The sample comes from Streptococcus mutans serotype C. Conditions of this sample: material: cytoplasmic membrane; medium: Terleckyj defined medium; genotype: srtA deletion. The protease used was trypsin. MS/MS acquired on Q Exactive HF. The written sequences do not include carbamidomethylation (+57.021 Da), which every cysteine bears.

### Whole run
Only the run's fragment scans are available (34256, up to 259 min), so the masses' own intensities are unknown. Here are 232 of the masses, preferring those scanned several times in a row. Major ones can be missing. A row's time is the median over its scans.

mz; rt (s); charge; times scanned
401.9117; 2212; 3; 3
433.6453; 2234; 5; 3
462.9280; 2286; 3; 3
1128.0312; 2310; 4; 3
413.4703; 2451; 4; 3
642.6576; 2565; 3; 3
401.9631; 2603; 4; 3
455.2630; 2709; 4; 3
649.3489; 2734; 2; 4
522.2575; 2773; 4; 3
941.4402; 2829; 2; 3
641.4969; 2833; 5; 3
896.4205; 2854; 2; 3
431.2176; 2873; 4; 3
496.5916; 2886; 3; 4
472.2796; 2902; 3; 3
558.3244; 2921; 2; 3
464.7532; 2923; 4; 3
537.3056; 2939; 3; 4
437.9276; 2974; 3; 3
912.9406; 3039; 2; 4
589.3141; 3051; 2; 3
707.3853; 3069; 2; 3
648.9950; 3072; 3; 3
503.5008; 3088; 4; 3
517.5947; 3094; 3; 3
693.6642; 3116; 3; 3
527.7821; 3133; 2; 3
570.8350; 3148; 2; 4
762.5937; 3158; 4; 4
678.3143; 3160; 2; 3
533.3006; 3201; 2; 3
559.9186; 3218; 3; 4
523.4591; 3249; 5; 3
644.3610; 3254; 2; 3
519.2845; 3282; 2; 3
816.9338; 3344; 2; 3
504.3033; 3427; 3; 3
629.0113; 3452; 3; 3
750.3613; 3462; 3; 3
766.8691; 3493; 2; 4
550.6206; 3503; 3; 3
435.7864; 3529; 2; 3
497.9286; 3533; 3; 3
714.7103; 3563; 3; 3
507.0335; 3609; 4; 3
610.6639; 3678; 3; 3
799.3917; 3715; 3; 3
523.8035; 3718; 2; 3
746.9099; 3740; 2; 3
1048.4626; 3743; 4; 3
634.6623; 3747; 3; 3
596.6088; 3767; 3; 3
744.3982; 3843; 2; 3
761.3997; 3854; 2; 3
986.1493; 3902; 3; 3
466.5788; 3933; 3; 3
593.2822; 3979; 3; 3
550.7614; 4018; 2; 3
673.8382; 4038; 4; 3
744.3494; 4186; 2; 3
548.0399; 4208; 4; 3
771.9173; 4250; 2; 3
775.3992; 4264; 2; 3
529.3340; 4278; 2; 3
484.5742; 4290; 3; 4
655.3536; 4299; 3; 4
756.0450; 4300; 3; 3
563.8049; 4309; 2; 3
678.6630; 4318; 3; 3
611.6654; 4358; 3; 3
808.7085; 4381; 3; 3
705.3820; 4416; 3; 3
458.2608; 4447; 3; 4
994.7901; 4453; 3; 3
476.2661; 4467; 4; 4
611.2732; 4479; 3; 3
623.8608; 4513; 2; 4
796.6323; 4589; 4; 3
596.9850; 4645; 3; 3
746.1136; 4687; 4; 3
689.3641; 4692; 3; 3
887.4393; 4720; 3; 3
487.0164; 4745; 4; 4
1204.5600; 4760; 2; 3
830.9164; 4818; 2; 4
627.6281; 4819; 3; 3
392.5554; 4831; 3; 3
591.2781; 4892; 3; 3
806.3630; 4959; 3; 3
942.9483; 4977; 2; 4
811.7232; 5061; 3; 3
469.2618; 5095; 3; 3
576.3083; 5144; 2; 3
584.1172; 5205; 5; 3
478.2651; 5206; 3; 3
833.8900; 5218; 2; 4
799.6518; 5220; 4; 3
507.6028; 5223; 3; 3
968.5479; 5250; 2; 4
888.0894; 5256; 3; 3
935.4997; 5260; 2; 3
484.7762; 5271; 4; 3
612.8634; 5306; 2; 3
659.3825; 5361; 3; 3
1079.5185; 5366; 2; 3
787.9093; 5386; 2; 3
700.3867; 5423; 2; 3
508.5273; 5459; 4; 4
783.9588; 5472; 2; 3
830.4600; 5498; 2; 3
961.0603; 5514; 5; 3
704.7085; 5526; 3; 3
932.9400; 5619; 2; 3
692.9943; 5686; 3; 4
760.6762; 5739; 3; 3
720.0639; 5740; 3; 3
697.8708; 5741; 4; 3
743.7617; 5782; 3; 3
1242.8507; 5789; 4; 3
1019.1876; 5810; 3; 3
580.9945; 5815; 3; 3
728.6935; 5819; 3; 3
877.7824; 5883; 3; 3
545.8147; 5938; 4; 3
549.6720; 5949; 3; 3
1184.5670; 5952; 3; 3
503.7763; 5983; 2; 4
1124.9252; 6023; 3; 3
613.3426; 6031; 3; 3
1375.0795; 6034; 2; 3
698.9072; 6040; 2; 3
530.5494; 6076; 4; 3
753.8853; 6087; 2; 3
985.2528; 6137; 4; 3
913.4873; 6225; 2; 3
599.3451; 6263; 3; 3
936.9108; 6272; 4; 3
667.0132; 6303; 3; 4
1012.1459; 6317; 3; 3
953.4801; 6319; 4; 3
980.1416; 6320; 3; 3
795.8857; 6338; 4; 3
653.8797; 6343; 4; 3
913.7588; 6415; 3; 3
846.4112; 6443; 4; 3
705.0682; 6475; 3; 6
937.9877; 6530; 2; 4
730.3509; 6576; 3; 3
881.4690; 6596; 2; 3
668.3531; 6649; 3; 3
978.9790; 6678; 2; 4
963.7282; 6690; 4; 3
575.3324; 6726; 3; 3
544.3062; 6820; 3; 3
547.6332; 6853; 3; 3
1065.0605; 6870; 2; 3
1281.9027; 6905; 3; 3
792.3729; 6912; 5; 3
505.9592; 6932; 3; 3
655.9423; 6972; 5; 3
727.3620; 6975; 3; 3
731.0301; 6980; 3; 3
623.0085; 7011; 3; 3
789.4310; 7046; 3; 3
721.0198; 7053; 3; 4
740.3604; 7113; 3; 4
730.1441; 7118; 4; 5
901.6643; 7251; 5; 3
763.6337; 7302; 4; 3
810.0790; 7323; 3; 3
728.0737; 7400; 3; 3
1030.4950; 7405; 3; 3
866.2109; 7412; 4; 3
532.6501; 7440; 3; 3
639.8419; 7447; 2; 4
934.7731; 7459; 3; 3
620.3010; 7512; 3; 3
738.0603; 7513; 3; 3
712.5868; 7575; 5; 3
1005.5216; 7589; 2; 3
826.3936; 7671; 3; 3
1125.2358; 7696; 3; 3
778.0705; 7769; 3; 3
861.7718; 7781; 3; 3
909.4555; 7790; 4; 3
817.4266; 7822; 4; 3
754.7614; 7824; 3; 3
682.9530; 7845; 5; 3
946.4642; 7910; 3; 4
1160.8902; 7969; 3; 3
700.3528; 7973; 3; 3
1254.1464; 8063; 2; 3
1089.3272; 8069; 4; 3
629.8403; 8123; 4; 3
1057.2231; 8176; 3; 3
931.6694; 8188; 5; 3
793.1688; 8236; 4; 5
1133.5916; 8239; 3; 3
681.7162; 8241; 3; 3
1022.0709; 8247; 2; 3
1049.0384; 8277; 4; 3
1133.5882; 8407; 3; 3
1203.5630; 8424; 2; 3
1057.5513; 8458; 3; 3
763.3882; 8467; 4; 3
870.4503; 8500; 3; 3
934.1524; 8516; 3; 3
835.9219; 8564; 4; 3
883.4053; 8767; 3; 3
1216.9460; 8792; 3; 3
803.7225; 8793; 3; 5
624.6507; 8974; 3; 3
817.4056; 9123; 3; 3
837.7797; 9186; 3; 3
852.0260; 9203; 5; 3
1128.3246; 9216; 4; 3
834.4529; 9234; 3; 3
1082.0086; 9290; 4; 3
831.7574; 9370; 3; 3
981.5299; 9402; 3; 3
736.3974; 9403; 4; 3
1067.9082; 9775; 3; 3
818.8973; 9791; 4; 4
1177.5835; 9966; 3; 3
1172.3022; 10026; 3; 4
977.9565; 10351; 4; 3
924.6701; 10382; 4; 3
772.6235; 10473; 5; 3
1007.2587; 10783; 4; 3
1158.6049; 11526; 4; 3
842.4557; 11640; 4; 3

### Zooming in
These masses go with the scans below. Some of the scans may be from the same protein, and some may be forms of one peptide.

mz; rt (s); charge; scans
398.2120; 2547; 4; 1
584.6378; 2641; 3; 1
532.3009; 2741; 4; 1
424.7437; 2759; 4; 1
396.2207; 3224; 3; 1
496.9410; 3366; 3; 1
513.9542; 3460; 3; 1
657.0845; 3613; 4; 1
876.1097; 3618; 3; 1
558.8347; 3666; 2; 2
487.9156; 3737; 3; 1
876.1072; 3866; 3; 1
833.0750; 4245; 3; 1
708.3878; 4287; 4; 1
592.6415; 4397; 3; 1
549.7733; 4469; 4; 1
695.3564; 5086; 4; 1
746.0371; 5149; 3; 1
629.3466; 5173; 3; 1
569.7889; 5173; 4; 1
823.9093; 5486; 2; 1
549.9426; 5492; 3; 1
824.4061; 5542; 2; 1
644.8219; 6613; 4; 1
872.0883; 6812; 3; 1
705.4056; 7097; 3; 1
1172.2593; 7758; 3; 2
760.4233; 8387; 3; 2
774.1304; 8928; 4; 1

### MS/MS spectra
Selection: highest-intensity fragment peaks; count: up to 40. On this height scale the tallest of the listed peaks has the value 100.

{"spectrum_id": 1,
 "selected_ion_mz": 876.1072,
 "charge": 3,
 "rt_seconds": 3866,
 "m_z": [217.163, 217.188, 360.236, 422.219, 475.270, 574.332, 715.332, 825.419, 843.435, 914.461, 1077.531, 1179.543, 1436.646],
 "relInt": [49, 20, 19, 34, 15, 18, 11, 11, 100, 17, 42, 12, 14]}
Peak identities: 360.24 (y3+), 422.22 (y8++), 475.27 (y4+), 574.33 (y5+), 825.42 (y8-H2O+), 843.44 (y8+), 914.46 (y9+), 1077.53 (y10+), 1179.54 (b10+)
Ranked matches:
1. IKVDDYQETSISGIYAPGDVN[+0.9840]GRK (confidence 85%)

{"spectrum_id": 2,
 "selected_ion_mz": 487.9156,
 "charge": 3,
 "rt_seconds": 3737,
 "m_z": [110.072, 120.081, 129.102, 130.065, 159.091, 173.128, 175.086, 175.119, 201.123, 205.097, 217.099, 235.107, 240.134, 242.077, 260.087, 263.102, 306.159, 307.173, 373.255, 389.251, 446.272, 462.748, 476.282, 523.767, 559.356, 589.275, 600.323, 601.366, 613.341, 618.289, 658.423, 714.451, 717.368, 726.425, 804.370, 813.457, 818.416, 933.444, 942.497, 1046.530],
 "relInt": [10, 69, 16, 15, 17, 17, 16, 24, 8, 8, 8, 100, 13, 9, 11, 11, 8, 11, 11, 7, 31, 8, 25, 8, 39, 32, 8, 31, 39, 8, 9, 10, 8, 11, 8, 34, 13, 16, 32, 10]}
Peak identities: 110.07 (immonium H), 120.08 (immonium F), 173.13 (SI-CO internal), 175.12 (y1+), 201.12 (SI internal), 205.10 (FG internal), 235.11 (a2+), 263.10 (b2+), 307.17 (y5++), 389.25 (y3+), 462.75 (y8-H2O++), 476.28 (y4+), 600.32 (y11++), 613.34 (y5+), 726.43 (y6+), 813.46 (y7+), 942.50 (y8+)
Ranked matches:
1. DFGSIESIHSITR (confidence 99%)
Further peaks fit a co-eluting peptide: VGFLLDTKGPEMR/3 at m/z 488.26, with 306.16 (y2+), 589.28 (y5+), 717.37 (y6+), 818.42 (y7+), 933.44 (y8+), 1046.53 (y9+)

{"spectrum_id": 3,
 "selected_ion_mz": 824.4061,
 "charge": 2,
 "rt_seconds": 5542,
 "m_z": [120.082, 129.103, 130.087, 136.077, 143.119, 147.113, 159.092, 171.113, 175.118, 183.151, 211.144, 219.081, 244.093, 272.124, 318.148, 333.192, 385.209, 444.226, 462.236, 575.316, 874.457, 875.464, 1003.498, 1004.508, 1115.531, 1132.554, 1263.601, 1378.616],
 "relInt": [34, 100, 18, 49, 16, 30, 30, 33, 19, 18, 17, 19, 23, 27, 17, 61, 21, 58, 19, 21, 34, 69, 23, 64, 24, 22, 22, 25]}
Peak identities: 129.10 (y1-H2O+), 130.09 (y1-NH3+), 143.12 (a2+), 147.11 (y1+), 159.09 (immonium W), 171.11 (b2+), 272.12 (GVD internal), 333.19 (y2+), 385.21 (b4+), 444.23 (y3-H2O+), 462.24 (y3+), 575.32 (y4+), 874.46 (y7+), 1003.50 (y8+), 1115.53 (y9-NH3+), 1132.55 (y9+), 1263.60 (y10+), 1378.62 (y11+)
Ranked matches:
1. LGVDMQ[+0.9840]EGEIIEWK (confidence 50%)

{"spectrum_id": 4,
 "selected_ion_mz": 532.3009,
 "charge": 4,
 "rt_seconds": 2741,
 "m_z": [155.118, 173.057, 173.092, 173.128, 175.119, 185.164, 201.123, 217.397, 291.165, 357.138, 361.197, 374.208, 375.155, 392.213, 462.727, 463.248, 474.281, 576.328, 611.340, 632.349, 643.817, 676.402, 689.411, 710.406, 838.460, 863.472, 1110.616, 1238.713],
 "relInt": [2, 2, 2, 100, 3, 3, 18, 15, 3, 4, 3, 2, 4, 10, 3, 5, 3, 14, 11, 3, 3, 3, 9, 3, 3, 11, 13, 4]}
Peak identities: 173.09 (AT internal), 173.13 (a2+), 201.12 (b2+), 291.17 (y3+), 374.21 (y4-H2O+), 392.21 (y4+), 463.25 (y5+), 576.33 (y6+), 611.34 (y12-NH3++), 676.40 (y13++), 689.41 (y7+), 863.47 (y17++), 1110.62 (y11+), 1238.71 (y12+)
Ranked matches:
1. TVTVGSETIKGHNIILATGSK (confidence 99%)

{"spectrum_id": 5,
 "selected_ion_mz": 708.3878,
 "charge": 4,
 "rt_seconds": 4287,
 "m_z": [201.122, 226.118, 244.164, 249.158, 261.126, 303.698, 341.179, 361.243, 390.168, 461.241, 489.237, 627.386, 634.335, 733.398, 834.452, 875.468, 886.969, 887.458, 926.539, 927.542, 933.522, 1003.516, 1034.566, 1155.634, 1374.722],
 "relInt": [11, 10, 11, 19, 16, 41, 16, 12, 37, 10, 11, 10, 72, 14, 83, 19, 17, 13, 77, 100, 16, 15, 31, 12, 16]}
Peak identities: 341.18 (PDK internal), 361.24 (y3+), 627.39 (b6+), 634.34 (y6+), 733.40 (y7+), 834.45 (y8+), 886.97 (y17++), 933.52 (y9+), 1034.57 (y10+), 1374.72 (y13+)
Ranked matches:
1. ANKVTIFNGLGQVNPDKTVTVGSETIK (confidence 90%)

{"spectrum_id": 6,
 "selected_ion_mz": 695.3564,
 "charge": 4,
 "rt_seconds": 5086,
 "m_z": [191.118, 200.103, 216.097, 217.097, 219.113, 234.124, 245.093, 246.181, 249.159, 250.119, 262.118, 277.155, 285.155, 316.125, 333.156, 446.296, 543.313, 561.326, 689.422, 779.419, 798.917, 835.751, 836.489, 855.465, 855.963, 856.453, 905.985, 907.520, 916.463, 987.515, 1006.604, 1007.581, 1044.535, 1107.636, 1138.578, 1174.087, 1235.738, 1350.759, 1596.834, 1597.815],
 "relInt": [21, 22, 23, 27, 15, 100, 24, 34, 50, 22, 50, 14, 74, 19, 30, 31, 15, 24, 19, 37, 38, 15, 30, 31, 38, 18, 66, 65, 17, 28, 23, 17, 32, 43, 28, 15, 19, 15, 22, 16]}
Peak identities: 191.12 (FA-CO internal), 216.10 (TN internal), 219.11 (FA internal), 234.12 (NF-CO internal), 246.18 (y2+), 262.12 (NF internal), 285.16 (b3+), 333.16 (NFA internal), 446.30 (y4+), 543.31 (y5-H2O+), 561.33 (y5+), 689.42 (y6+), 798.92 (y14++), 836.49 (y7+), 855.47 (y15++), 855.96 (y15++ isotope), 905.99 (y16++), 907.52 (y8+), 987.52 (y17++), 1006.60 (y9+), 1044.54 (y18++), 1107.64 (y10+), 1138.58 (y20++), 1174.09 (y21++), 1235.74 (y11+), 1350.76 (y12+), 1596.83 (y14+)
Ranked matches:
1. GINFASTNYTIDMDKTVAFKDTVVK (confidence 99%)

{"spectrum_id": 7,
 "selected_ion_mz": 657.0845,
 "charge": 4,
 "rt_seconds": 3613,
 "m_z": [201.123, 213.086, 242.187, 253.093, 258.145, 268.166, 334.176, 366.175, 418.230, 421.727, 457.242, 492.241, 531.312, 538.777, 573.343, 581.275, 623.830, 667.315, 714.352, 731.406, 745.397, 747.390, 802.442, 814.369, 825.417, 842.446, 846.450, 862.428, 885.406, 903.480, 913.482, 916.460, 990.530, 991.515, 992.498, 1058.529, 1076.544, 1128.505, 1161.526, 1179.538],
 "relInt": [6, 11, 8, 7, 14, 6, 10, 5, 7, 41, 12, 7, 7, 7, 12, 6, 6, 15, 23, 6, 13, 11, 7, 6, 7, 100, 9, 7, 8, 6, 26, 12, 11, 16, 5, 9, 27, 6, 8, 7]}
Compared with scan 1, this peptide measures about 0.99 Da lighter. Recurring here: that scan's b10+. Moved by the same mass, divided by the ion's charge: scan 1's y5+ to 573.34, y8+ to 842.45, y8++ to 421.73, y9+ to 913.48, y10+ to 1076.54.
Peak identities: 201.12 (SI internal), 242.19 (b2+), 258.15 (ISG internal), 334.18 (GIY internal), 421.73 (y8++), 457.24 (y9++), 538.78 (y10++), 573.34 (y5+), 581.28 (b10-H2O++), 623.83 (y12++), 745.40 (y7+), 825.42 (y8-NH3+), 842.45 (y8+), 862.43 (b7+), 913.48 (y9+), 1058.53 (y10-H2O+), 1076.54 (y10+), 1179.54 (b10+)
Ranked matches:
1. IKVDDYQETSISGIYAPGDVNGRK (confidence 90%)

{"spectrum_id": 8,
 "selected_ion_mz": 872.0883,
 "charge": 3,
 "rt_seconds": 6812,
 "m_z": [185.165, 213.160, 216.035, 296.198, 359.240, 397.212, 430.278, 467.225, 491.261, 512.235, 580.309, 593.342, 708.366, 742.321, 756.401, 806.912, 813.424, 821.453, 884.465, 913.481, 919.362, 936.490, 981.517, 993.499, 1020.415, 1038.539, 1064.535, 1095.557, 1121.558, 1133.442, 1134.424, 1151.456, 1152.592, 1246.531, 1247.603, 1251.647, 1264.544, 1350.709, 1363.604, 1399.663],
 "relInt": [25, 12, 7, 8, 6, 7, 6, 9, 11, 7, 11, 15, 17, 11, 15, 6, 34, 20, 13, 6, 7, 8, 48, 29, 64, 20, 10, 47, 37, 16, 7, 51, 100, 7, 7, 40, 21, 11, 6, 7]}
Peak identities: 359.24 (y3+), 430.28 (y4+), 491.26 (y9++), 512.24 (PLADD internal), 593.34 (y5+), 742.32 (b7+), 756.40 (y6+), 813.42 (y7+), 884.47 (y8+), 981.52 (y9+), 1020.42 (b9+), 1038.54 (y10+), 1095.56 (y11+), 1133.44 (b10-H2O+), 1151.46 (b10+), 1152.59 (y12+), 1246.53 (b11-H2O+), 1251.65 (y13+), 1264.54 (b11+), 1350.71 (y14+), 1363.60 (b12+)
Ranked matches:
1. TPLADDEYDMIVVGGGPAGYYAAIR (confidence 99%)
Further peaks fit a co-eluting peptide: VITVDNVSPLLDHHNAVYVFMGAGDIQLYER/4 at m/z 872.19, with 213.16 (b2+), 467.23 (y3+), 580.31 (y4+), 708.37 (y5+), 821.45 (y6+), 993.50 (y8+), 1064.54 (y9+), 1121.56 (y10+), 1399.66 (y12+)

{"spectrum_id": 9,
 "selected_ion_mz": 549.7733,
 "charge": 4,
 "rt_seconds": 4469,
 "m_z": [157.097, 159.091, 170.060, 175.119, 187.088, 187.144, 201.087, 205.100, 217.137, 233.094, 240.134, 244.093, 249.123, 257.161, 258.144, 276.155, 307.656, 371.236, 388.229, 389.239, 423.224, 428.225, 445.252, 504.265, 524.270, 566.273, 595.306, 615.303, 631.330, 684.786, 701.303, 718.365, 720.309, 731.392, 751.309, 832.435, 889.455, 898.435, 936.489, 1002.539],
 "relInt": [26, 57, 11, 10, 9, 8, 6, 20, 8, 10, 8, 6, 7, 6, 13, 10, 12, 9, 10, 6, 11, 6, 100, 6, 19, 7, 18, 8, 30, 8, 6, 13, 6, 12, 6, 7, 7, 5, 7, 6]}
Peak identities: 159.09 (immonium W), 175.12 (y1+), 240.13 (KE-H2O internal), 244.09 (QD internal), 257.16 (y2-NH3+), 258.14 (KE internal), 307.66 (y5-NH3++), 388.23 (y3+), 428.23 (y4-NH3+), 445.25 (y4+), 566.27 (LWEH internal), 631.33 (y5+), 718.37 (y6+), 936.49 (b7+)
Ranked matches:
1. LKELWEHIAQDDSWGNVR (confidence 90%)
Further peaks fit a co-eluting peptide: MIDHFGITVQDLEK/3 at m/z 549.28, with 276.16 (y2+), 389.24 (y3+), 504.27 (y4+), 701.30 (b6+), 731.39 (y6+), 832.44 (y7+), 1002.54 (y9+)

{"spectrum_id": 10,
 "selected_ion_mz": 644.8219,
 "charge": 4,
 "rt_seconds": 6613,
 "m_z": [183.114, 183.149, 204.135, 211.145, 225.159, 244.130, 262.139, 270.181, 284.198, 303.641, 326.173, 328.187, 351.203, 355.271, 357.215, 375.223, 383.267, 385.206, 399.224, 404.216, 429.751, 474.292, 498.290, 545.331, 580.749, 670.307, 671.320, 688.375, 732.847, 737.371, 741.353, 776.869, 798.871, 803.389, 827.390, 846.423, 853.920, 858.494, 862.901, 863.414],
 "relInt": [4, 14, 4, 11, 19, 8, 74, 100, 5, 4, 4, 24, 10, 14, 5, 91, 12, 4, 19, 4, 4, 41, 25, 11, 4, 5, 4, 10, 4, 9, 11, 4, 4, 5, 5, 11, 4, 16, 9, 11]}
Peak identities: -
Ranked matches: no confident match

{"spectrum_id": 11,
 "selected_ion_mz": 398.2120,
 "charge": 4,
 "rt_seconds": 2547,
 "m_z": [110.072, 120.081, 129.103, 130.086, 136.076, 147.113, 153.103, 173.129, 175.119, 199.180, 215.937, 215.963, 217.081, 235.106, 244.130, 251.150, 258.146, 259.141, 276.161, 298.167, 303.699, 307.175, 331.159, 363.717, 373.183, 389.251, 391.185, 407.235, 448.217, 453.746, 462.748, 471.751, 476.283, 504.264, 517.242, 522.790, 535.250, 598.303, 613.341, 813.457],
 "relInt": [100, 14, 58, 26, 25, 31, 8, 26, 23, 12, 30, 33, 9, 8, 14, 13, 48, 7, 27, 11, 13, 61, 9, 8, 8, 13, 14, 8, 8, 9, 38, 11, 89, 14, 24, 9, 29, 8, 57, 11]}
Compared with scan 2, this peptide measures about 128.09 Da heavier. The peaks in common include scan 2's y1+, y3+, y4+, y5+, y5++ and y7+.
Peak identities: 110.07 (immonium H), 120.08 (immonium F), 175.12 (y1+), 217.08 (ES internal), 244.13 (b2+), 251.15 (IH internal), 258.15 (GSI internal), 259.14 (y2-NH3+), 298.17 (y5-H2O++), 307.18 (y5++), 363.72 (y6++), 373.18 (b3-H2O+), 389.25 (y3+), 407.24 (y7++), 448.22 (b4+), 462.75 (y8-H2O++), 471.75 (y8++), 476.28 (y4+), 517.24 (b5-H2O+), 535.25 (b5+), 613.34 (y5+), 813.46 (y7+)
Ranked matches:
1. KDFGSIESIHSITR (confidence 99%)

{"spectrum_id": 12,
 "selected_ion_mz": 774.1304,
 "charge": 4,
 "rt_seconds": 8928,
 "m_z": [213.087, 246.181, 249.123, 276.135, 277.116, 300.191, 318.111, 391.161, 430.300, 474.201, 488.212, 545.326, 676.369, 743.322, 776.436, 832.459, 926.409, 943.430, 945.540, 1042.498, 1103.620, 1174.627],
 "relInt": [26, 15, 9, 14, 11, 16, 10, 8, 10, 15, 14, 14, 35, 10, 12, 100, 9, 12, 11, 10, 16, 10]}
Peak identities: -
Ranked matches: unknown

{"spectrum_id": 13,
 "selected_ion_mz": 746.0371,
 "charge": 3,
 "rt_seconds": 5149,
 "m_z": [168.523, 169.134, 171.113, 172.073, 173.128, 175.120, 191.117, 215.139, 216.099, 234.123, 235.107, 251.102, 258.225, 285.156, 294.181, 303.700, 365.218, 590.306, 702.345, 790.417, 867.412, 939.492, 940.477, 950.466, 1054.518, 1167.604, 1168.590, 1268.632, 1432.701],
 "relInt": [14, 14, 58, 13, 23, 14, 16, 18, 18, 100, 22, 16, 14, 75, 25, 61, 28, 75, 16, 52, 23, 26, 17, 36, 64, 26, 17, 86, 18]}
Relative to scan 6, the neutral mass is about 542.31 Da lighter. Shared peaks include scan 6's b3+. Moved by the same mass, divided by the ion's charge: that scan's y7+ to 294.18 (y2+ here), y8+ to 365.22 (y3+ here), y14+ to 1054.52 (y9+ here), y20++ to 867.41 (y15++ here).
Peak identities: 171.11 (b2+), 215.14 (TI internal), 216.10 (TN internal), 285.16 (b3+), 294.18 (y2+), 365.22 (y3+), 867.41 (y15++), 939.49 (y8+), 1054.52 (y9+), 1167.60 (y10+)
Ranked matches:
1. GINFASTNYTIDMDKTVAFK (confidence 90%)

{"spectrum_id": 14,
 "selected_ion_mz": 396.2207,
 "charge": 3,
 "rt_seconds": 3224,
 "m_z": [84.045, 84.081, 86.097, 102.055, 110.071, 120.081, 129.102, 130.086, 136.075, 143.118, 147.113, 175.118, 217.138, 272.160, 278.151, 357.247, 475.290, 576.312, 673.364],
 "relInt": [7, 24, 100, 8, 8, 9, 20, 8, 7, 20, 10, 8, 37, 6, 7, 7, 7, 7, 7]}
Peak identities: 84.05 (immonium E-H2O), 84.08 (immonium K-NH3), 86.10 (immonium L/I), 102.06 (immonium E), 129.10 (y1-H2O+), 130.09 (y1-NH3+), 147.11 (y1+), 272.16 (b3+), 278.15 (y2+), 576.31 (y6+), 673.36 (y7+)
Ranked matches:
1. ITGIEPGAGIMK (confidence 90%)

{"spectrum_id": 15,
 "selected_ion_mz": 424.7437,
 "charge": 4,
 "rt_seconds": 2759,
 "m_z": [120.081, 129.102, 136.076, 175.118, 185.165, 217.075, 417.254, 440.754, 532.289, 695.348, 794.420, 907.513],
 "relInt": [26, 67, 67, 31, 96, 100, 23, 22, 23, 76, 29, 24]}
Peak identities: 136.08 (immonium Y), 175.12 (y1+), 185.17 (a2+), 417.25 (y3+), 532.29 (y4+), 695.35 (y5+), 794.42 (y6+), 907.51 (y7+)
Ranked matches:
1. VLPQLHTLVYDNKR (confidence 90%)

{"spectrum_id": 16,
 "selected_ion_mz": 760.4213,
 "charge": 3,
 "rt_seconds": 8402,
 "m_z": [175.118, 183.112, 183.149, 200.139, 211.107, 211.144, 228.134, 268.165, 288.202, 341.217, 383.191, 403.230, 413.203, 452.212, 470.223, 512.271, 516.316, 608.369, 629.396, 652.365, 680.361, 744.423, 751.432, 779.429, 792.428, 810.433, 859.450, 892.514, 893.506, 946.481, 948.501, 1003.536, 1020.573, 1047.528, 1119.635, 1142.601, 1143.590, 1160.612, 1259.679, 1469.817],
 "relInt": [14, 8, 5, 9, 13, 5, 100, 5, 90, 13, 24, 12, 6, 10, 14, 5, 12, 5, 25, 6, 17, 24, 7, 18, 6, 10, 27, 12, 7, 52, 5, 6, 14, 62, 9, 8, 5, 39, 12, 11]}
Peak identities: 175.12 (y1+), 183.15 (IP-CO internal), 200.14 (a2+), 211.11 (b2-NH3+), 211.14 (IP internal), 228.13 (b2+), 268.17 (IPG internal), 288.20 (y2+), 341.22 (b3+), 383.19 (PGID internal), 403.23 (y3+), 413.20 (IDSP internal), 470.22 (PGIDS internal), 516.32 (y4+), 608.37 (b6+), 629.40 (y5+), 744.42 (y6+), 792.43 (b8-H2O+), 810.43 (b8+), 859.45 (y7+), 946.48 (y8+), 1003.54 (b10-NH3+), 1020.57 (b10+), 1047.53 (y9+), 1119.64 (b11+), 1142.60 (y10-H2O+), 1143.59 (y10-NH3+), 1160.61 (y10+), 1259.68 (y11+), 1469.82 (y13+)
Ranked matches:
1. INIPGIDSPLVLTSDDILDLR (confidence 99%)

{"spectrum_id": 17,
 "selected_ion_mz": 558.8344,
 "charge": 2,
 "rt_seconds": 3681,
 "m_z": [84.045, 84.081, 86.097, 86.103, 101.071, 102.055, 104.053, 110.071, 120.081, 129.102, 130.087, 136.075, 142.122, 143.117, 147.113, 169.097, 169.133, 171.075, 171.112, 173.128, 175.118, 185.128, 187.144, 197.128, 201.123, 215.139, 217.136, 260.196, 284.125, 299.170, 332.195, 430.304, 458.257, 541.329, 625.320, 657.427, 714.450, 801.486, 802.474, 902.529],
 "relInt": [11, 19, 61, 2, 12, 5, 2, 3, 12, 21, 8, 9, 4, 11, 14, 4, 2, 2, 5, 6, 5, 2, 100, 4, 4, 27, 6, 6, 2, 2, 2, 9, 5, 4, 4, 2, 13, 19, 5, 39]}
Peak identities: 84.05 (immonium Q-NH3), 84.08 (immonium K-NH3), 86.10 (immonium L/I), 101.07 (immonium Q), 129.10 (y1-H2O+), 130.09 (y1-NH3+), 143.12 (GL-CO internal), 147.11 (y1+), 171.11 (GL internal), 187.14 (a2+), 197.13 (b2-H2O+), 215.14 (b2+), 260.20 (y2+), 299.17 (QGL internal), 430.30 (y4+), 541.33 (y5-NH3+), 657.43 (y6+), 714.45 (y7+), 801.49 (y8+), 902.53 (y9+)
Ranked matches:
1. TLTSGVQGLLK (confidence 99%)

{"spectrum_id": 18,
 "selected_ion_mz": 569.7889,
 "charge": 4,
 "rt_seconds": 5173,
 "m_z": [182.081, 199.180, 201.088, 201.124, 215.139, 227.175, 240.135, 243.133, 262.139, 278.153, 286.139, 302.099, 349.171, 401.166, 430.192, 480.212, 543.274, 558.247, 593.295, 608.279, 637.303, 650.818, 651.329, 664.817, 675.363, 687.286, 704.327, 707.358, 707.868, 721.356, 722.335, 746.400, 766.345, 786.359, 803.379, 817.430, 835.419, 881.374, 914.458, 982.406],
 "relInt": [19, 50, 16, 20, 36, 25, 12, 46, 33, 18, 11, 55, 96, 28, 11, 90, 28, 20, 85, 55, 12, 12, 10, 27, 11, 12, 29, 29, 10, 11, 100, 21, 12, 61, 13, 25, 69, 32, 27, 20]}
Peak identities: 199.18 (IL-CO internal), 215.14 (LE-CO internal), 227.18 (IL internal), 240.14 (b2-NH3+), 243.13 (LE internal), 262.14 (y2+), 286.14 (GDI internal), 302.10 (EGD internal), 349.17 (y3+), 401.17 (GDEV internal), 430.19 (KEGD internal), 480.21 (y4+), 558.25 (b5+), 593.30 (y5+), 608.28 (b11++), 664.82 (b12++), 687.29 (b6+), 704.33 (y6-H2O+), 721.36 (b13++), 722.34 (y6+), 786.36 (b7+), 835.42 (y7+), 914.46 (b8+)
Ranked matches:
1. KQEGDEVKEGDILLEIMSDK (confidence 99%)

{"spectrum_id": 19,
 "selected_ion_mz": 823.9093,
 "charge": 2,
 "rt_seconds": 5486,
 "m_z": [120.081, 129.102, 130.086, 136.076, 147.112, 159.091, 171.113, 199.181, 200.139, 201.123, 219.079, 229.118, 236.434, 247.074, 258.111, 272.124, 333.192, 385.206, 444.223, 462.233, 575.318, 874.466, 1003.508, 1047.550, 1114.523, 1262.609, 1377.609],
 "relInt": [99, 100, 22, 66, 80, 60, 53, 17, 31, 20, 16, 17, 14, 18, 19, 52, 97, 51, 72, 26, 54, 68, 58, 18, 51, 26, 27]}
Peak identities: 129.10 (y1-H2O+), 130.09 (y1-NH3+), 147.11 (y1+), 159.09 (immonium W), 171.11 (b2+), 219.08 (DM-CO internal), 247.07 (DM internal), 272.12 (GVD internal), 333.19 (y2+), 385.21 (b4+), 444.22 (y3-H2O+), 462.23 (y3+), 575.32 (y4+), 874.47 (y7+), 1003.51 (y8+), 1262.61 (y10+)
Ranked matches:
1. LGVDMQEGEIIEWK (confidence 99%)

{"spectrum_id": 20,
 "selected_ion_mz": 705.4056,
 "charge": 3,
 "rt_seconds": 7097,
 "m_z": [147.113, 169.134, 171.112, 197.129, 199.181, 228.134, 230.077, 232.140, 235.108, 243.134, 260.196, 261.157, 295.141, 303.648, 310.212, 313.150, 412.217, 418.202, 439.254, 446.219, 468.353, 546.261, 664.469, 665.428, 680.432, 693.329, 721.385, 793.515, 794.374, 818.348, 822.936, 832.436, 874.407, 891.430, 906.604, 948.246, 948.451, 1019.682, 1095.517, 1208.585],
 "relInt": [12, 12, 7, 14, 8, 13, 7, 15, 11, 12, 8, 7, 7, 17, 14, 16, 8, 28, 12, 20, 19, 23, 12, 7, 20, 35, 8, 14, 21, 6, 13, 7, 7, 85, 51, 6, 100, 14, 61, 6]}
Peak identities: 169.13 (b3-H2O++), 197.13 (PV internal), 199.18 (a2+), 232.14 (y2+), 243.13 (LE internal), 261.16 (IF internal), 310.21 (LPV internal), 418.20 (y4+), 439.25 (PVLE internal), 446.22 (y8++), 468.35 (b4+), 546.26 (y5+), 664.47 (b6+), 693.33 (y6+), 794.37 (y7+), 874.41 (y8-NH3+), 891.43 (y8+), 906.60 (b8+), 948.45 (y9+), 1019.68 (b9+), 1095.52 (y10+)
Ranked matches:
1. LLKLPVLEIFGPTFQGEGR (confidence 98%)

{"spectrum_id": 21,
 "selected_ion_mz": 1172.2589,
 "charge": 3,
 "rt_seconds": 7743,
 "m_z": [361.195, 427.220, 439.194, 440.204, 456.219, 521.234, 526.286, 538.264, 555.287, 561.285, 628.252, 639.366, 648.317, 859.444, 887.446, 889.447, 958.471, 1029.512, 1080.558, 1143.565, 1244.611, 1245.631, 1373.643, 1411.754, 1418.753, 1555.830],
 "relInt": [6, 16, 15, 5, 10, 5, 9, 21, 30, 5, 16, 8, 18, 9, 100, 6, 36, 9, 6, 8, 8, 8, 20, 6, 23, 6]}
Peak identities: 427.22 (PVTE internal), 439.19 (b5-NH3+), 456.22 (b5+), 526.29 (PVTEV internal), 538.26 (b6-NH3+), 555.29 (b6+), 561.29 (y5+), 639.37 (PVTEVI internal), 648.32 (y6+), 887.45 (y9+), 958.47 (y10+), 1029.51 (y11+), 1080.56 (b11+), 1143.57 (y12+), 1244.61 (y13+), 1373.64 (y14+)
Ranked matches:
1. GNGQVVPVTEVIGYIGSAGETIETNAAPAASADDLK (confidence 90%)

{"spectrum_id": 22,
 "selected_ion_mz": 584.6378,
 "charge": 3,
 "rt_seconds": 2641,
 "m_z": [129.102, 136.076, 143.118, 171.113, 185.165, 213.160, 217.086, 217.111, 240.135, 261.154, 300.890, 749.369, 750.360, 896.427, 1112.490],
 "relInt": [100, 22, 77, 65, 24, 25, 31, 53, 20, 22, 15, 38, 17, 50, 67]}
Peak identities: 129.10 (y1-H2O+), 143.12 (a2+), 171.11 (b2+), 185.17 (IV-CO internal), 213.16 (IV internal), 261.15 (y2+), 749.37 (y7+), 896.43 (y8+), 1112.49 (y10+)
Ranked matches:
1. VAIVEKSEFGGTCLNK (confidence 90%)

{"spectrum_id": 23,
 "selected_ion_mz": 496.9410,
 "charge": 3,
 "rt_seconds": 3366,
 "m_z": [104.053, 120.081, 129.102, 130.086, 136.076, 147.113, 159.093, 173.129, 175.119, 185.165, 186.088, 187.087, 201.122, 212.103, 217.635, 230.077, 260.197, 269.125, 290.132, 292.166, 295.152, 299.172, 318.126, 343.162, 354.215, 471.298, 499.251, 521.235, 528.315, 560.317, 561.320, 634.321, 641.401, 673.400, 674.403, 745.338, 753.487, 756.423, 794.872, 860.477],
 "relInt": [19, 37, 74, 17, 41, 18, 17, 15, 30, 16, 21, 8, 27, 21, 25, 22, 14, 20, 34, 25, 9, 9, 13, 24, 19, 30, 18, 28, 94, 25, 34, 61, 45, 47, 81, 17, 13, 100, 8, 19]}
Peak identities: 129.10 (y1-H2O+), 130.09 (y1-NH3+), 136.08 (immonium Y), 147.11 (y1+), 260.20 (y2+), 269.13 (GPN internal), 292.17 (b2+), 343.16 (NN[+0.9840]I internal), 471.30 (y4+), 521.24 (b4+), 528.32 (y5+), 634.32 (b5+), 641.40 (y6+), 756.42 (y7+)
Ranked matches:
1. YKNN[+0.9840]IVDLGPNLK (confidence 60%)
2. YKN[+0.9840]NIVDLGPNLK (confidence 40%)
Localization is not certain.

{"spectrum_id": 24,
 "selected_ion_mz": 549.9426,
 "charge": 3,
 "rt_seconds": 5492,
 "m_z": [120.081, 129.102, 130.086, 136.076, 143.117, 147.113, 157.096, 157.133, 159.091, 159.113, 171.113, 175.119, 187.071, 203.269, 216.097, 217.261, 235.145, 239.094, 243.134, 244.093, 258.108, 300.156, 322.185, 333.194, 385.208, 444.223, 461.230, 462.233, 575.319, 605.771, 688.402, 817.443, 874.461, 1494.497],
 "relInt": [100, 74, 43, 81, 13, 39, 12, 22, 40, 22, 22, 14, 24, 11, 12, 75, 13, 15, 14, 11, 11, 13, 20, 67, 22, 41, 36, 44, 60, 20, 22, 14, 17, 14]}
Peak identities: 129.10 (y1-H2O+), 130.09 (y1-NH3+), 143.12 (a2+), 147.11 (y1+), 157.10 (GV internal), 159.09 (immonium W), 171.11 (b2+), 187.07 (EG internal), 243.13 (EI internal), 258.11 (QE internal), 300.16 (GEI internal), 333.19 (y2+), 385.21 (b4+), 444.22 (y3-H2O+), 462.23 (y3+), 575.32 (y4+), 688.40 (y5+), 817.44 (y6+), 874.46 (y7+)
Ranked matches:
1. LGVDMQEGEIIEWK selected as M+1 (confidence 99%)

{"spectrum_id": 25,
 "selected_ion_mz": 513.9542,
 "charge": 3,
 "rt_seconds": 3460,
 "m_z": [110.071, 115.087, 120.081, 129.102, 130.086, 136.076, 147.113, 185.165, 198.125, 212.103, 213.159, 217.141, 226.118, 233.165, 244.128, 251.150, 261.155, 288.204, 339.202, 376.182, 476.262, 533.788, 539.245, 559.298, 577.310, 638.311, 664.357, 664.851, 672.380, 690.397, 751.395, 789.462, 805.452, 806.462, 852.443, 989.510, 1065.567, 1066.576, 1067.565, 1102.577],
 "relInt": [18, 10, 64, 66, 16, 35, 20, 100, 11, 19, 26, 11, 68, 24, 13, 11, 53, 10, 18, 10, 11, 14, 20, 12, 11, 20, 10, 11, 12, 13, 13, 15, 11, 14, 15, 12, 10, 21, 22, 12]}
Compared with scan 15, the neutral mass is about 156.10 Da lighter. Shifted by that mass: that scan's y3+ to 261.16 (y2+ here), y4+ to 376.18 (y3+ here), y5+ to 539.25 (y4+ here), y6+ to 638.31 (y5+ here), y7+ to 751.40 (y6+ here).
Peak identities: 110.07 (immonium H), 129.10 (y1-H2O+), 130.09 (y1-NH3+), 136.08 (immonium Y), 147.11 (y1+), 185.17 (a2+), 198.13 (PQ-CO internal), 213.16 (b2+), 226.12 (PQ internal), 244.13 (y2-NH3+), 251.15 (LH internal), 261.16 (y2+), 339.20 (LPQ internal), 376.18 (y3+), 476.26 (PQLH internal), 539.25 (y4+), 577.31 (PQLHT internal), 638.31 (y5+), 664.36 (y11++), 751.40 (y6+), 789.46 (b7+), 852.44 (y7+), 989.51 (y8+), 1102.58 (y9+)
Ranked matches:
1. VLPQLHTLVYDNK (confidence 99%)

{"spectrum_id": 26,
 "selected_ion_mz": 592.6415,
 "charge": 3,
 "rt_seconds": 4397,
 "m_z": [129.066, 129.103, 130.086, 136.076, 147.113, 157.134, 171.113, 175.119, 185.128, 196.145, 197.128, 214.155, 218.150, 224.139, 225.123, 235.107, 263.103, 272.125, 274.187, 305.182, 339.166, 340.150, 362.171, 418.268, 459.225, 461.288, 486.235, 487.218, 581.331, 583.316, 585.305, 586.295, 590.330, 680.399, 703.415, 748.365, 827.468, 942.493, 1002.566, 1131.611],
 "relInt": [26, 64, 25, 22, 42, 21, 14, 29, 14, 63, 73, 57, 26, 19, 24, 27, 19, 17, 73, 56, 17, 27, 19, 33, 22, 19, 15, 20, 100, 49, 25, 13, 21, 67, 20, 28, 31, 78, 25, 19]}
Peak identities: 129.10 (y1-H2O+), 130.09 (y1-NH3+), 147.11 (y1+), 171.11 (b2+), 461.29 (y3+), 590.33 (y4+), 703.42 (y5+), 1002.57 (y8+), 1131.61 (y9+)
Ranked matches:
1. LGVDMQEGEIIEWKK selected as M+1 (confidence 90%)

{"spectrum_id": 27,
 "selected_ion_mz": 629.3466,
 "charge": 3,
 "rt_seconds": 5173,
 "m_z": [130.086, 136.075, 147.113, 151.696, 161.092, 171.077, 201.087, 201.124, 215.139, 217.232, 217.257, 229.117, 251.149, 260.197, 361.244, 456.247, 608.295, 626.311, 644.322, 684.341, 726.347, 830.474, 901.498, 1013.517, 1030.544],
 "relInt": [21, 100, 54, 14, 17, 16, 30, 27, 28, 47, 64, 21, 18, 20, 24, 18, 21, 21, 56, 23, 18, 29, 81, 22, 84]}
Peak identities: 130.09 (y1-NH3+), 147.11 (y1+), 161.09 (a2+), 171.08 (b2-H2O+), 201.09 (AE internal), 201.12 (VE-CO internal), 215.14 (LT internal), 229.12 (VE internal), 260.20 (y2+), 361.24 (y3+), 626.31 (b7-H2O+), 644.32 (b7+), 830.47 (y7+), 901.50 (y8+), 1013.52 (y9-NH3+), 1030.54 (y9+)
Ranked matches:
1. TSVGVAEIVEANNQLTLK (confidence 90%)

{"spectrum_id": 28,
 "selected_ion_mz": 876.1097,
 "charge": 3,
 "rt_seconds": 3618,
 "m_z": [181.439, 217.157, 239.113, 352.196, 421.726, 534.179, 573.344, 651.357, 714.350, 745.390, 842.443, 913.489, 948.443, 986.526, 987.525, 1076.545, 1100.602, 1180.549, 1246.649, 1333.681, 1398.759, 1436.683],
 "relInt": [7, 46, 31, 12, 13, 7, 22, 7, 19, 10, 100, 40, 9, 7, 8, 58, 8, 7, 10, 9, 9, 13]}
Peak identities: 421.73 (y8++), 573.34 (y5+), 745.39 (y7+), 842.44 (y8+), 913.49 (y9+), 1076.55 (y10+), 1246.65 (y12+), 1333.68 (y13+), 1436.68 (b13+)
Ranked matches:
1. IKVDDYQETSISGIYAPGDVNGRK selected as M+1 (confidence 90%)

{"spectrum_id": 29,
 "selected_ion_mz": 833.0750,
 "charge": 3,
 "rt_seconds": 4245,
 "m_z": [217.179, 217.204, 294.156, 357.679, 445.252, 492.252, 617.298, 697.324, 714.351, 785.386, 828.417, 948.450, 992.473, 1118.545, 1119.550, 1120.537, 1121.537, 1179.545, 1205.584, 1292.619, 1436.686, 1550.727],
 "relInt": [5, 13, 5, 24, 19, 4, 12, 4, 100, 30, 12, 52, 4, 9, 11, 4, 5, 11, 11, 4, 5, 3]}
Compared with scan 7, the neutral mass is about 128.11 Da lighter. Recurring here: that scan's b10+. Moved by the same mass, divided by the ion's charge: scan 7's y7+ to 617.30 (y6+ here), y8+ to 714.35 (y7+ here), y8++ to 357.68 (y7++ here), y9+ to 785.39 (y8+ here), y10+ to 948.45 (y9+ here).
Peak identities: 357.68 (y7++), 445.25 (y4+), 617.30 (y6+), 697.32 (y7-NH3+), 714.35 (y7+), 785.39 (y8+), 948.45 (y9+), 1118.55 (y11+), 1119.55 (y11+ isotope), 1179.55 (b10+), 1205.58 (y12+), 1436.69 (b13+)
Ranked matches:
1. IKVDDYQETSISGIYAPGDVNGR (confidence 90%)

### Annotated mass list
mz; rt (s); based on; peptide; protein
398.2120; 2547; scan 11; KDFGSIESIHSITR; ABC transporter permease/substrate binding protein (A0AAX1K4T5)
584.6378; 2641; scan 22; VAIVEKSEFGGTCLNK; adhD
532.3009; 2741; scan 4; TVTVGSETIKGHNIILATGSK; adhD
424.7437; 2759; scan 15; VLPQLHTLVYDNKR; queE
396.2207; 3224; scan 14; ITGIEPGAGIMK; ABC transporter permease/substrate binding protein (A0AAX1K4T5)
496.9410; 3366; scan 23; YKNN[+0.9840]IVDLGPNLK (site uncertain); ABC transporter permease/substrate binding protein (A0AAX1K4T5)
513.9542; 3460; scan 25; VLPQLHTLVYDNK; queE
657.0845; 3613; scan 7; IKVDDYQETSISGIYAPGDVNGRK; adhD
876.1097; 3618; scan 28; IKVDDYQETSISGIYAPGDVNGRK selected as M+1; adhD
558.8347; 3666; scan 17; TLTSGVQGLLK; adhD
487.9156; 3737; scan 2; DFGSIESIHSITR; ABC transporter permease/substrate binding protein (A0AAX1K4T5)
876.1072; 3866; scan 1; IKVDDYQETSISGIYAPGDVN[+0.9840]GRK; adhD
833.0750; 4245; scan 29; IKVDDYQETSISGIYAPGDVNGR; adhD
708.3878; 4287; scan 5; ANKVTIFNGLGQVNPDKTVTVGSETIK; adhD
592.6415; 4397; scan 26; LGVDMQEGEIIEWKK selected as M+1; adhD
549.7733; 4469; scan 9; LKELWEHIAQDDSWGNVR; queE
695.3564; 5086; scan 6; GINFASTNYTIDMDKTVAFKDTVVK; adhD
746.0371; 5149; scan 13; GINFASTNYTIDMDKTVAFK; adhD
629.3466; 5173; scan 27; TSVGVAEIVEANNQLTLK; adhD
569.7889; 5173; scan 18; KQEGDEVKEGDILLEIMSDK; adhD
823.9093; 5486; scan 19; LGVDMQEGEIIEWK; adhD
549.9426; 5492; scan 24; LGVDMQEGEIIEWK selected as M+1; adhD
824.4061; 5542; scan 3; LGVDMQ[+0.9840]EGEIIEWK (uncertain); adhD, if the peptide is right
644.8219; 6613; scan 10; no label; -
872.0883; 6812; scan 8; TPLADDEYDMIVVGGGPAGYYAAIR; adhD
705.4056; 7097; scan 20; LLKLPVLEIFGPTFQGEGR; queE
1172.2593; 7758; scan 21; GNGQVVPVTEVIGYIGSAGETIETNAAPAASADDLK; adhD
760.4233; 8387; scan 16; INIPGIDSPLVLTSDDILDLR; adhD
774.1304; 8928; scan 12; no label; -

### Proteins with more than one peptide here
- Scans 1, 4, 5, 6, 7, 8, 13, 16, 17, 18, 19, 21, 22, 24, 26, 27, 28 and 29: 15 peptides of Dihydrolipoyl dehydrogenase (adhD, Q8DWD4). These scans cover residues 10-43, 62-97, 118-142, 150-165, 190-263, 267-287, 350-367 and 404-427 of its 581 residues. Scan 3 may belong here too.
- Scans 2, 11, 14 and 23: 4 peptides of ABC transporter permease/substrate binding protein (IGS65_002940, A0AAX1K4T5). These scans cover residues 389-401, 430-441 and 504-517 of its 576 residues.
- Scans 9, 15, 20 and 25: 4 peptides of 7-carboxy-7-deazaguanine synthase (queE, A0AAX1K464). These scans cover residues 6-24 and 205-236 of its 238 residues.